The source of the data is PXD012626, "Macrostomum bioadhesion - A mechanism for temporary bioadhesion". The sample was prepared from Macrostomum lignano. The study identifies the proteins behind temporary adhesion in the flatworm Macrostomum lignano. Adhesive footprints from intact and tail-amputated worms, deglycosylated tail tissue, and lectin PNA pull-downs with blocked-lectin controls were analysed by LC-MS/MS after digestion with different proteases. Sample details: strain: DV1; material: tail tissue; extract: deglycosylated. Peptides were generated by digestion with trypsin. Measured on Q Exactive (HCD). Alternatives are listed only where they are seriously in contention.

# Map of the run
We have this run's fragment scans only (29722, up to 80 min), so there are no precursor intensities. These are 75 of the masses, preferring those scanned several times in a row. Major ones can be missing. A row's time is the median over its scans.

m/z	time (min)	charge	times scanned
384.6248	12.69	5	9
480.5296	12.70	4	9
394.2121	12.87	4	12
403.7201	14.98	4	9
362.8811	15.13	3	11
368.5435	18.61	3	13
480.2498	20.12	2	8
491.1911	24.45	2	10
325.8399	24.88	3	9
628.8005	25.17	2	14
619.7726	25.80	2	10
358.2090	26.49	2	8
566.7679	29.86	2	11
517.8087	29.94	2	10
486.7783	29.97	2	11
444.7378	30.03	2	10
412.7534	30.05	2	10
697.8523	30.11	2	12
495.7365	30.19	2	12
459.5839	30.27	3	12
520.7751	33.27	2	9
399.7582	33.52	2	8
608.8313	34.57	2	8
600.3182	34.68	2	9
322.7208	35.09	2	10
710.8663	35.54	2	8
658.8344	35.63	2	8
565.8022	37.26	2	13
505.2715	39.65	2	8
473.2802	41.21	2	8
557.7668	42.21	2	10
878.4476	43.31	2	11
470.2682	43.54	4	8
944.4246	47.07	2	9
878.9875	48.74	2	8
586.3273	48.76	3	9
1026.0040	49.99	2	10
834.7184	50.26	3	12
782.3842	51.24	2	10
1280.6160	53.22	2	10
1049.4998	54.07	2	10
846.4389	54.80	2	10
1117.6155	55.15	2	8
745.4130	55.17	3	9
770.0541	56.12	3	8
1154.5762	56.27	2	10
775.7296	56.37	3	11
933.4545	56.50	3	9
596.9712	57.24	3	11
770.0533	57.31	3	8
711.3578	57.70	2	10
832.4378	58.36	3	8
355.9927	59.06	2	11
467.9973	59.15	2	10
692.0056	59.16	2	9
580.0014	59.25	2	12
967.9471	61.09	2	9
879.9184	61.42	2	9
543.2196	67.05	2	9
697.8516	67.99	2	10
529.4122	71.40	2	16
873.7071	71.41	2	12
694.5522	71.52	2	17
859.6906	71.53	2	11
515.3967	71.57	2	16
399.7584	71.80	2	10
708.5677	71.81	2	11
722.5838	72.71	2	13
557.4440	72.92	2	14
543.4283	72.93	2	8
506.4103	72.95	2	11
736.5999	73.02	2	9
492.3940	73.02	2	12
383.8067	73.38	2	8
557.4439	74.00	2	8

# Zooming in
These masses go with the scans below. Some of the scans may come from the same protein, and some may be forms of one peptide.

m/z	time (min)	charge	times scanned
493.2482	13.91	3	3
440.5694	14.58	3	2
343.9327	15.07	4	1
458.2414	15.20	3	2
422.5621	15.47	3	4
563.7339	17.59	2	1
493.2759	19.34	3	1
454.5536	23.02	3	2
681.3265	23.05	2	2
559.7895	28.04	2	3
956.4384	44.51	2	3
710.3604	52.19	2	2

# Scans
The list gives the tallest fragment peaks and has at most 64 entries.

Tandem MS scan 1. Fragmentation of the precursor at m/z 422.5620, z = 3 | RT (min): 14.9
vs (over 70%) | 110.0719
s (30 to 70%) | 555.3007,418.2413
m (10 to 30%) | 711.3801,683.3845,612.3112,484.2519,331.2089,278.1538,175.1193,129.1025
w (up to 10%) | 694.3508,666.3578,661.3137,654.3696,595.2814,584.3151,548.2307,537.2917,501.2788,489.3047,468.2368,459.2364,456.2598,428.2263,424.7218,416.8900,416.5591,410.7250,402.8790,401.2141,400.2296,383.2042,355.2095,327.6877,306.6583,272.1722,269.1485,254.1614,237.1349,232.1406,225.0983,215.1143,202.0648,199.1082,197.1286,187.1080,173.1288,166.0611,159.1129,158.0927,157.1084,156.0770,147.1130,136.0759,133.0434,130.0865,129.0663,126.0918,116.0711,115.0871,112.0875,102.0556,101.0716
Rank 1: RPTEQVHSVGR
Match confidence: firm
From: ER membrane protein complex subunit 1 (BOX15_Mlig023688g1, A0A267F0F0)
Annotated peaks: 101.0716 [immonium Q], 102.0556 [immonium E], 110.0719 [immonium H], 112.0875 [immonium R-NH3], 157.1084 [y1-H2O], 158.0927 [y1-NH3], 159.1129 [internal-SV-CO], 175.1193 [y1], 187.1080 [internal-SV], 199.1082 [internal-PT], 215.1143 [y2-NH3], 225.0983 [internal-HS], 232.1406 [y2], 237.1349 [b2-NH3], 254.1614 [b2], 269.1485 [y5-H2O 2+], 278.1538 [y5 2+], 306.6583 [b5 2+], 327.6877 [y6 2+], 331.2089 [y3], 355.2095 [b3], 383.2042 [y7-NH3 2+], 400.2296 [y4-H2O], 401.2141 [y4-NH3], 416.5591 [parent-H2O 3+], 416.8900 [parent-NH3 3+], 418.2413 [y4], 424.7218 [b7 2+], 456.2598 [a4], 459.2364 [b8-H2O 2+], 468.2368 [b8 2+], 484.2519 [b4], 537.2917 [y5-H2O], 555.3007 [y5], 584.3151 [a5], 595.2814 [b5-NH3], 612.3112 [b5], 654.3696 [y6], 683.3845 [a6], 694.3508 [b6-NH3], 711.3801 [b6]

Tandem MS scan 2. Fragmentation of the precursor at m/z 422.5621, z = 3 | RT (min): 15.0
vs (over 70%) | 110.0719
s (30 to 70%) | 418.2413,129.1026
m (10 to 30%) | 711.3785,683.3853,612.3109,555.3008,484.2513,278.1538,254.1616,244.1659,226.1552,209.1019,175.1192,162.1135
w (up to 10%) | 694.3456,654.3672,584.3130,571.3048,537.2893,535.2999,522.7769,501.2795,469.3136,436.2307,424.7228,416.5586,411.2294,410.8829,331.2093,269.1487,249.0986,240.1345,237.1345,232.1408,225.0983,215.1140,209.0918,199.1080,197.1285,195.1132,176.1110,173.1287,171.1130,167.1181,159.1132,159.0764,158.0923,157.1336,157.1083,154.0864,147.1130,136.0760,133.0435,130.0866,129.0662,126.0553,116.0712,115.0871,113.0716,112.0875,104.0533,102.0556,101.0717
The same precursor as scan 1 and at about the same time. Recurring here: scan 1's b7 2+, y1, y2, y3, y4, y5, y5 2+ and y6.
Rank 1: RPTEQVHSVGR
Match confidence: firm
From: ER membrane protein complex subunit 1 (BOX15_Mlig023688g1, A0A267F0F0)
Annotated peaks: 101.0717 [immonium Q], 102.0556 [immonium E], 110.0719 [immonium H], 112.0875 [immonium R-NH3], 157.1083 [y1-H2O], 158.0923 [y1-NH3], 171.1130 [internal-PT-CO], 175.1192 [y1], 199.1080 [internal-PT], 215.1140 [y2-NH3], 225.0983 [internal-HS], 232.1408 [y2], 237.1345 [b2-NH3], 254.1616 [b2], 269.1487 [y5-H2O 2+], 278.1538 [y5 2+], 331.2093 [y3], 416.5586 [parent-H2O 3+], 418.2413 [y4], 424.7228 [b7 2+], 484.2513 [b4], 537.2893 [y5-H2O], 555.3008 [y5], 584.3130 [a5], 612.3109 [b5], 654.3672 [y6], 683.3853 [a6], 711.3785 [b6]

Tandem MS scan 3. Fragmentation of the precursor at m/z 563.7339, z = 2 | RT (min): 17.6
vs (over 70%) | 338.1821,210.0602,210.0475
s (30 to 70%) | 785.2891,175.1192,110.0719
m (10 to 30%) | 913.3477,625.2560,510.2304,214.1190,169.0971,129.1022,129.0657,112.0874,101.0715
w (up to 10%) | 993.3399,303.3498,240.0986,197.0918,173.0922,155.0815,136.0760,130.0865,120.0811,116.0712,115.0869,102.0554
Rank 1: VNQC(+57.02)DGDYR
Match confidence: firm
From: Coatomer subunit delta (A0A1I8HA26)
Annotated peaks: 101.0715 [immonium Q], 112.0874 [immonium R-NH3], 136.0760 [immonium Y], 175.1192 [y1], 197.0918 [b2-NH3], 214.1190 [b2], 338.1821 [y2], 510.2304 [y4], 625.2560 [y5], 785.2891 [y6], 913.3477 [y7]

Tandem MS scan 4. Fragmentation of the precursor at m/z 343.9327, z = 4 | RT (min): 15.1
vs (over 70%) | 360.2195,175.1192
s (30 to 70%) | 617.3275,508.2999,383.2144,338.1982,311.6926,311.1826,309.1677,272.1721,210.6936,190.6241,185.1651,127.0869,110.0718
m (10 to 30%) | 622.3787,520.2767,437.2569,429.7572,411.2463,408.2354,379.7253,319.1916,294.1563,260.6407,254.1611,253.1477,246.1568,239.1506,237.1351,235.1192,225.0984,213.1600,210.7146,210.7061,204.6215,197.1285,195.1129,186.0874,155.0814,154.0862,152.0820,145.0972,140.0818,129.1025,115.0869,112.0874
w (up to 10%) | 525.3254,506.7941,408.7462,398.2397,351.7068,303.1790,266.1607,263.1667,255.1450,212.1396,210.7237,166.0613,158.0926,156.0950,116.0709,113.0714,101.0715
Rank 1: IVGQADTAPHHAR
Match confidence: firm
From: Nuclear pore complex protein Nup205 (BOX15_Mlig003021g2, A0A267G566)
Annotated peaks: 101.0715 [immonium Q], 110.0718 [immonium H], 112.0874 [immonium R-NH3], 158.0926 [y1-NH3], 175.1192 [y1], 185.1651 [a2], 213.1600 [b2], 246.1568 [y2], 260.6407 [y4 2+], 309.1677 [y5 2+], 383.2144 [y3], 398.2397 [b4], 520.2767 [y4], 617.3275 [y5]

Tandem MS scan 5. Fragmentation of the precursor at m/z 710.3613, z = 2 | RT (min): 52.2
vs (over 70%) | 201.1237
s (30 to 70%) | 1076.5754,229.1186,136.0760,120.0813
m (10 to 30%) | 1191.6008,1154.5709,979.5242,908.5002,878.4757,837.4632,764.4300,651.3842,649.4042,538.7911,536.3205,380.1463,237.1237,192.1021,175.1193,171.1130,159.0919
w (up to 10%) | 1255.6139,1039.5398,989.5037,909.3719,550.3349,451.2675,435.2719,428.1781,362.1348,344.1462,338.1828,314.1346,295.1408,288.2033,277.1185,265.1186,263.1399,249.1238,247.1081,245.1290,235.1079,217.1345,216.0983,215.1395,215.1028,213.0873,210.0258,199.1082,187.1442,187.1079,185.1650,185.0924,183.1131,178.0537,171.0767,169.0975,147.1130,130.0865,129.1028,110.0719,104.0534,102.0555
Rank 1: DLDPTNDLTFLR
Match confidence: firm
From: Dynein light chain roadblock (BOX15_Mlig005159g1, A0A267G903)
Annotated peaks: 120.0813 [immonium F], 171.1130 [internal-PT-CO], 175.1193 [y1], 185.0924 [internal-DP-CO], 187.1442 [internal-LT-CO], 199.1082 [internal-PT], 201.1237 [a2], 213.0873 [internal-DP], 215.1395 [internal-LT], 216.0983 [internal-TN], 229.1186 [b2], 249.1238 [internal-TF], 288.2033 [y2], 314.1346 [internal-DPT], 344.1462 [b3], 428.1781 [internal-DPTN], 435.2719 [y3], 536.3205 [y4], 538.7911 [y9 2+], 649.4042 [y5], 764.4300 [y6], 878.4757 [y7], 979.5242 [y8], 1076.5754 [y9], 1191.6008 [y10]

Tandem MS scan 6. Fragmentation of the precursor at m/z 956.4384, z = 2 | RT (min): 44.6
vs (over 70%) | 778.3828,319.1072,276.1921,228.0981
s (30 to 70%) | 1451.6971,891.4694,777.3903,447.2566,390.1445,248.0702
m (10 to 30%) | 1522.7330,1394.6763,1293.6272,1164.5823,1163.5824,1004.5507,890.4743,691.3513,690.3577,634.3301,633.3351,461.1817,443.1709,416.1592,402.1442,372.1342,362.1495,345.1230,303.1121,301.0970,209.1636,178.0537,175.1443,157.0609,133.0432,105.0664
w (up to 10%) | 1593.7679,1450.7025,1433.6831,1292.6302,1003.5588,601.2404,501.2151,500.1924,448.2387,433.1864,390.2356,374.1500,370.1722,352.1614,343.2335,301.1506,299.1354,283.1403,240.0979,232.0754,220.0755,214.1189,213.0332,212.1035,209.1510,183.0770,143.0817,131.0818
Rank 1: unknown

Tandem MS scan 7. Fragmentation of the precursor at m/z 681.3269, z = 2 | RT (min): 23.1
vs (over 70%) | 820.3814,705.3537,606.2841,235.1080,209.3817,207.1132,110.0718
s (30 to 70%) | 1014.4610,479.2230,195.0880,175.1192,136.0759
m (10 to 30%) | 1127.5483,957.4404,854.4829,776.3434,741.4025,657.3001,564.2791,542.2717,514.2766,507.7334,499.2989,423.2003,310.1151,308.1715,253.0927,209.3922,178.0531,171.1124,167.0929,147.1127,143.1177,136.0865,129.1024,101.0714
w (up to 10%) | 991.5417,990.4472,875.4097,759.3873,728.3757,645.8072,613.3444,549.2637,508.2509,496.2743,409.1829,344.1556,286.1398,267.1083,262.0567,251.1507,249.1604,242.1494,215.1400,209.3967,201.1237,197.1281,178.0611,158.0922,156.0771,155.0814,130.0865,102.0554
Rank 1: AYLGHDVGTSGER
Match confidence: firm
From: H15 domain-containing protein (A0A1I8G187)
Annotated peaks: 102.0554 [immonium E], 110.0718 [immonium H], 136.0759 [immonium Y], 143.1177 [internal-LG-CO], 158.0922 [y1-NH3], 167.0929 [internal-GH-CO], 171.1124 [internal-LG], 175.1192 [y1], 195.0880 [internal-GH], 207.1132 [a2], 235.1080 [b2], 253.0927 [internal-HD], 308.1715 [internal-LGH], 310.1151 [internal-GHD], 344.1556 [y3-NH3], 409.1829 [internal-GHDV], 423.2003 [internal-LGHD], 479.2230 [y9 2+], 507.7334 [y10 2+], 514.2766 [a5], 542.2717 [b5], 549.2637 [y5], 564.2791 [y11 2+], 606.2841 [y6], 645.8072 [y12 2+], 657.3001 [b6], 705.3537 [y7], 820.3814 [y8], 957.4404 [y9], 1014.4610 [y10], 1127.5483 [y11]

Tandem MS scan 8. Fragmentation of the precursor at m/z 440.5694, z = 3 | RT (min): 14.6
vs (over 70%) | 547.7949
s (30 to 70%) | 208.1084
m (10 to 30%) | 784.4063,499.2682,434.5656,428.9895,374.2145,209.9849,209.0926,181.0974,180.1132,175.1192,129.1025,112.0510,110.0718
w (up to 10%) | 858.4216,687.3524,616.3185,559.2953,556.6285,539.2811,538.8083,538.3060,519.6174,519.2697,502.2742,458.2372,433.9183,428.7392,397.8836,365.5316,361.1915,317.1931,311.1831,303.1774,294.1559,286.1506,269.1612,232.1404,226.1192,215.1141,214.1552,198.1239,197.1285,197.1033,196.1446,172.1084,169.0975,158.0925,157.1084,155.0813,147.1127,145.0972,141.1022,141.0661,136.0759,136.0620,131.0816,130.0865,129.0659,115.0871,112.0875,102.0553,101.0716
Rank 1: QPPGRPAGGGAAAGR
Match confidence: firm
From: AAA+ ATPase domain-containing protein (BOX15_Mlig027903g2, A0A267DSJ2)
Annotated peaks: 101.0716 [a1], 112.0875 [immonium R-NH3], 129.0659 [internal-AG], 141.1022 [internal-PA-CO], 155.0813 [internal-PG], 157.1084 [y1-H2O], 158.0925 [y1-NH3], 169.0975 [internal-PA], 175.1192 [y1], 198.1239 [a2], 208.1084 [b2-H2O], 209.0926 [b2-NH3], 215.1141 [y2-NH3], 226.1192 [b2], 232.1404 [y2], 286.1506 [y3-NH3], 303.1774 [y3], 311.1831 [internal-PGR], 365.5316 [y13 3+], 374.2145 [y4], 397.8836 [y14 3+], 434.5656 [parent-H2O 3+], 499.2682 [y12 2+], 502.2742 [y6], 519.2697 [b5-NH3], 539.2811 [y13-NH3 2+], 547.7949 [y13 2+], 559.2953 [y7], 616.3185 [y8], 687.3524 [y9], 784.4063 [y10], 858.4216 [b10-NH3]

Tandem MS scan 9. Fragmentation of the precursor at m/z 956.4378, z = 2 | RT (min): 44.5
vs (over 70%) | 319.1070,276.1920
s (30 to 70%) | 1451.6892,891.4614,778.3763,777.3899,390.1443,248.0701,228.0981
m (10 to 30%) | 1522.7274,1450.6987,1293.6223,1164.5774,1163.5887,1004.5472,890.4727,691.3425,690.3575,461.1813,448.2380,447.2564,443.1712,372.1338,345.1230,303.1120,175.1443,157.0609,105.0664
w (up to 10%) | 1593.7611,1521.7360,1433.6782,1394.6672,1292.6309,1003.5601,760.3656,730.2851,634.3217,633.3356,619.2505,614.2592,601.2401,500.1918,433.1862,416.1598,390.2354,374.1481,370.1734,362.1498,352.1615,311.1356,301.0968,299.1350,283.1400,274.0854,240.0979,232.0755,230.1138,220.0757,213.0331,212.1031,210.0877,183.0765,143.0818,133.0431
Rank 1: C(+57.02)SAALSGIFAHNETYDR
Match confidence: tentative
From: VWFA domain-containing protein (BOX15_Mlig010312g3, A0A267G9Q7), if the peptide is right
Annotated peaks: 133.0431 [a1], 212.1031 [internal-SAA-H2O], 220.0757 [a2], 230.1138 [internal-SAA], 248.0701 [b2], 301.0968 [b3-H2O], 319.1070 [b3], 362.1498 [a4], 372.1338 [b4-H2O], 390.1443 [b4], 760.3656 [b8], 1522.7274 [y13], 1593.7611 [y14]

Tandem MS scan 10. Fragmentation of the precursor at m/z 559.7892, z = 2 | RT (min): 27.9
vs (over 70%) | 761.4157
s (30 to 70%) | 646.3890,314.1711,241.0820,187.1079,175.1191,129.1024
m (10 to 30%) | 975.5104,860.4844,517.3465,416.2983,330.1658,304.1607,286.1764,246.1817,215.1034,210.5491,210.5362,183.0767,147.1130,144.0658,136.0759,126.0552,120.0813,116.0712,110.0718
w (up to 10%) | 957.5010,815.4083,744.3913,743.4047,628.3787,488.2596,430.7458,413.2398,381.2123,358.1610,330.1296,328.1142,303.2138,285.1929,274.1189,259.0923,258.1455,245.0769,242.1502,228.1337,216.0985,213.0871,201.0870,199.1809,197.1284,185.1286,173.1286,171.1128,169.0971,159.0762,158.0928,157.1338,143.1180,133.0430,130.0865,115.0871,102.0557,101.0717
Rank 1: (+42.01)-TDVDETLKR
Match confidence: firm
From: Dynein light chain roadblock (BOX15_Mlig005159g1, A0A267G903)
Annotated peaks: 102.0557 [immonium E], 116.0712 [a1], 144.0658 [b1], 158.0928 [y1-NH3], 175.1191 [y1], 187.1079 [internal-DV-CO], 215.1034 [internal-DV], 241.0820 [b2-H2O], 245.0769 [internal-DE], 259.0923 [b2], 303.2138 [y2], 330.1296 [internal-DVD], 330.1658 [a3], 358.1610 [b3], 381.2123 [y6 2+], 416.2983 [y3], 430.7458 [y7 2+], 488.2596 [y8 2+], 517.3465 [y4], 628.3787 [y5-H2O], 646.3890 [y5], 743.4047 [y6-H2O], 744.3913 [y6-NH3], 761.4157 [y6], 860.4844 [y7], 957.5010 [y8-H2O], 975.5104 [y8]

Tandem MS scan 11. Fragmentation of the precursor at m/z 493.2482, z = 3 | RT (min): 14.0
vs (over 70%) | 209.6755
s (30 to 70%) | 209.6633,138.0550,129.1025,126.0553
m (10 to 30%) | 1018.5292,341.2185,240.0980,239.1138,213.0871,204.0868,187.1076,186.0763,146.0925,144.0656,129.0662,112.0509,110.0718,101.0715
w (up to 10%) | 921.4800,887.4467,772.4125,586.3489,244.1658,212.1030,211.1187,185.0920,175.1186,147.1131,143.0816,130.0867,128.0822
Rank 1: no reliable match

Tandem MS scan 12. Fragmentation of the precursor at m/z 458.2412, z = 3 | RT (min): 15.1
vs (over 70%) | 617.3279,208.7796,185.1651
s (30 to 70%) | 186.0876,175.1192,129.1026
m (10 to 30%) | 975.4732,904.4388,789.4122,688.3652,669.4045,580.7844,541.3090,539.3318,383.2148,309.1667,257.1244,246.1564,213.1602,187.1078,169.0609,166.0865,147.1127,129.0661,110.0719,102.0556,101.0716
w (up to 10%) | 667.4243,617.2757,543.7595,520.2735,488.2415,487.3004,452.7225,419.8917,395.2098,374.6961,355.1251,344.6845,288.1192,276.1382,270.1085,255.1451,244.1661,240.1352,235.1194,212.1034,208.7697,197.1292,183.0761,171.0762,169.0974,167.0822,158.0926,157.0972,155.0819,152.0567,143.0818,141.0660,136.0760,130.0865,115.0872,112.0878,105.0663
Same neutral mass as scan 4, in a different charge state and at about the same time. Shared peaks include that scan's b2, y1, y2, y3, y4, y5 and y5 2+.
Rank 1: IVGQADTAPHHAR
Match confidence: firm
From: Nuclear pore complex protein Nup205 (BOX15_Mlig003021g2, A0A267G566)
Annotated peaks: 101.0716 [immonium Q], 110.0719 [immonium H], 112.0878 [immonium R-NH3], 129.1026 [internal-VG-CO], 157.0972 [internal-VG], 158.0926 [y1-NH3], 169.0974 [internal-AP], 175.1192 [y1], 185.1651 [a2], 186.0876 [internal-GQ], 213.1602 [b2], 235.1194 [internal-PH], 246.1564 [y2], 257.1244 [internal-GQA], 270.1085 [internal-ADT-H2O], 288.1192 [internal-ADT], 309.1667 [y5 2+], 344.6845 [y6 2+], 383.2148 [y3], 395.2098 [y7 2+], 452.7225 [y8 2+], 488.2415 [y9 2+], 520.2735 [y4], 543.7595 [y10-NH3 2+], 580.7844 [y11 2+], 617.3279 [y5], 688.3652 [y6], 789.4122 [y7], 904.4388 [y8], 975.4732 [y9]

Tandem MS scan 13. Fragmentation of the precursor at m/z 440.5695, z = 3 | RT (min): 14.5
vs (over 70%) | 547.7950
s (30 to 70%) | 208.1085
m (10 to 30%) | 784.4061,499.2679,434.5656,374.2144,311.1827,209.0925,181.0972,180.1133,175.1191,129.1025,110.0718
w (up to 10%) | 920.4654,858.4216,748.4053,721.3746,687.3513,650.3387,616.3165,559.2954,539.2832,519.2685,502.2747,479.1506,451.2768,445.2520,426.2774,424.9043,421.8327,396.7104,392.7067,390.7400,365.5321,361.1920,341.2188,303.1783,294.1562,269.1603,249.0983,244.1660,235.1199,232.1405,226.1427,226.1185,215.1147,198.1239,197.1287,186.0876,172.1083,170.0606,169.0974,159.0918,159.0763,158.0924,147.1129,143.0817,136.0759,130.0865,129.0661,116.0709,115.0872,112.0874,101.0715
The same precursor as scan 8 and at about the same time. Recurring here: that scan's y6, y7, y8, y9, y10, y12 2+, y13 2+ and y13 3+.
Rank 1: QPPGRPAGGGAAAGR
Match confidence: firm
From: AAA+ ATPase domain-containing protein (BOX15_Mlig027903g2, A0A267DSJ2)
Annotated peaks: 101.0715 [a1], 112.0874 [immonium R-NH3], 115.0872 [internal-AA-CO], 129.0661 [internal-AG], 143.0817 [internal-AA], 158.0924 [y1-NH3], 169.0974 [internal-PA], 175.1191 [y1], 186.0876 [internal-AGG], 198.1239 [a2], 208.1085 [b2-H2O], 209.0925 [b2-NH3], 215.1147 [y2-NH3], 226.1185 [b2], 232.1405 [y2], 303.1783 [y3], 311.1827 [internal-PGR], 365.5321 [y13 3+], 374.2144 [y4], 392.7067 [y10 2+], 434.5656 [parent-H2O 3+], 445.2520 [y5], 499.2679 [y12 2+], 502.2747 [y6], 519.2685 [b5-NH3], 539.2832 [y13-NH3 2+], 547.7950 [y13 2+], 559.2954 [y7], 616.3165 [y8], 687.3513 [y9], 784.4061 [y10], 858.4216 [b10-NH3]

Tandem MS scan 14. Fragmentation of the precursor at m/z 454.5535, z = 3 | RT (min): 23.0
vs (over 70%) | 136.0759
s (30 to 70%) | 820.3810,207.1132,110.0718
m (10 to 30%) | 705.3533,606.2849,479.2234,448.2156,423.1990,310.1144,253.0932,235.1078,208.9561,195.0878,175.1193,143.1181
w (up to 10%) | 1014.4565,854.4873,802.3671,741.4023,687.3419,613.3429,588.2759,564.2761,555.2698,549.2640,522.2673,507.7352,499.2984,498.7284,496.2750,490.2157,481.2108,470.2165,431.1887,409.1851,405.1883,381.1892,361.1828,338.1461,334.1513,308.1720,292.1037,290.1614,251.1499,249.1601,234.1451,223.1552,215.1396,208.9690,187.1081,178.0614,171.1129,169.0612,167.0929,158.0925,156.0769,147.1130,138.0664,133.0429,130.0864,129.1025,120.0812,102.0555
The same neutral mass as scan 7, in a different charge state and at about the same time. Recurring here: scan 7's y5, y6, y7, y8, y9 2+, y10, y10 2+ and y11 2+.
Rank 1: AYLGHDVGTSGER
Match confidence: firm
From: H15 domain-containing protein (A0A1I8G187)
Annotated peaks: 102.0555 [immonium E], 110.0718 [immonium H], 136.0759 [immonium Y], 143.1181 [internal-LG-CO], 158.0925 [y1-NH3], 167.0929 [internal-GH-CO], 171.1129 [internal-LG], 175.1193 [y1], 195.0878 [internal-GH], 207.1132 [a2], 235.1078 [b2], 253.0932 [internal-HD], 308.1720 [internal-LGH], 310.1144 [internal-GHD], 361.1828 [y3], 409.1851 [internal-GHDV], 423.1990 [internal-LGHD], 431.1887 [y4-NH3], 448.2156 [y4], 470.2165 [y9-H2O 2+], 479.2234 [y9 2+], 498.7284 [y10-H2O 2+], 507.7352 [y10 2+], 549.2640 [y5], 555.2698 [y11-H2O 2+], 564.2761 [y11 2+], 588.2759 [y6-H2O], 606.2849 [y6], 687.3419 [y7-H2O], 705.3533 [y7], 802.3671 [y8-H2O], 820.3810 [y8], 1014.4565 [y10]

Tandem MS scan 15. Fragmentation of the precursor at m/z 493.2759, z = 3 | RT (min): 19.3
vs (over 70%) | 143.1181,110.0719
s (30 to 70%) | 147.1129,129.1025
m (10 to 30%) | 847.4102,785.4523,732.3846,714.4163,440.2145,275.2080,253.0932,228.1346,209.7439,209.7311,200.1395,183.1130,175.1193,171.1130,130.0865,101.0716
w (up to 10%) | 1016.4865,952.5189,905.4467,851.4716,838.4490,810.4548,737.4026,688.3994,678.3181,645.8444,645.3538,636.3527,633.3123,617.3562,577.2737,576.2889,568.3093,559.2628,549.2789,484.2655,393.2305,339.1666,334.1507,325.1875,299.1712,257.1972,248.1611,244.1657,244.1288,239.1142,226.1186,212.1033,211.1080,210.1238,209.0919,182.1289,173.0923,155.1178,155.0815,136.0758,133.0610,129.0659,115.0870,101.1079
Rank 1: AVQVQTHPNIDKK
Match confidence: firm
From: Coatomer subunit delta (A0A1I8HA26)
Annotated peaks: 101.0716 [immonium Q], 101.1079 [immonium K], 110.0719 [immonium H], 129.1025 [y1-H2O], 130.0865 [y1-NH3], 143.1181 [a2], 147.1129 [y1], 171.1130 [b2], 200.1395 [internal-VQ-CO], 212.1033 [internal-PN], 228.1346 [internal-VQ], 239.1142 [internal-TH], 244.1288 [internal-DK], 257.1972 [y2-H2O], 275.2080 [y2], 299.1712 [b3], 325.1875 [internal-PNI], 440.2145 [internal-PNID], 568.3093 [internal-PNIDK], 617.3562 [y5], 645.3538 [y11-H2O 2+], 645.8444 [y11-NH3 2+], 714.4163 [y6], 851.4716 [y7], 952.5189 [y8]

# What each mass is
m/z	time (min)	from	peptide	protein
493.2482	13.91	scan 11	unknown	-
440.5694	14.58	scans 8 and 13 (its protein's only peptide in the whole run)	QPPGRPAGGGAAAGR	AAA+ ATPase domain-containing protein (A0A267DSJ2) (rests on one peptide)
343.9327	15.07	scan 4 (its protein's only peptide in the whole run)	IVGQADTAPHHAR	Nuclear pore complex protein Nup205 (A0A267G566) (rests on one peptide)
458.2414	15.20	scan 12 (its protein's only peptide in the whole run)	IVGQADTAPHHAR	Nuclear pore complex protein Nup205 (A0A267G566) (rests on one peptide)
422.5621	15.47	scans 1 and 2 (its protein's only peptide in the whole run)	RPTEQVHSVGR	ER membrane protein complex subunit 1 (A0A267F0F0) (rests on one peptide)
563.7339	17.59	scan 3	VNQC(+57.02)DGDYR	Coatomer subunit delta (A0A1I8HA26)
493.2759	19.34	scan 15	AVQVQTHPNIDKK	Coatomer subunit delta (A0A1I8HA26)
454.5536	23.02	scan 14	AYLGHDVGTSGER	H15 domain-containing protein (A0A1I8G187)
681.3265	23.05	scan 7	AYLGHDVGTSGER	H15 domain-containing protein (A0A1I8G187)
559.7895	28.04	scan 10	(+42.01)-TDVDETLKR	Dynein light chain roadblock (A0A267G903)
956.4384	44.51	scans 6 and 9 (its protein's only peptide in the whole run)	C(+57.02)SAALSGIFAHNETYDR (only a guess)	VWFA domain-containing protein (A0A267G9Q7), if the peptide is right (rests on one peptide)
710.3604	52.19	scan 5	DLDPTNDLTFLR	Dynein light chain roadblock (A0A267G903)

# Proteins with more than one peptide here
- Scans 3 and 15: 2 peptides of Coatomer subunit delta (A0A1I8HA26). These scans cover residues 3496-3508 and 3594-3602 of its 4135 residues.
- Scans 5 and 10: 2 peptides of Dynein light chain roadblock (BOX15_Mlig005159g1, A0A267G903). These scans cover residues 2-10 and 59-70 of its 97 residues.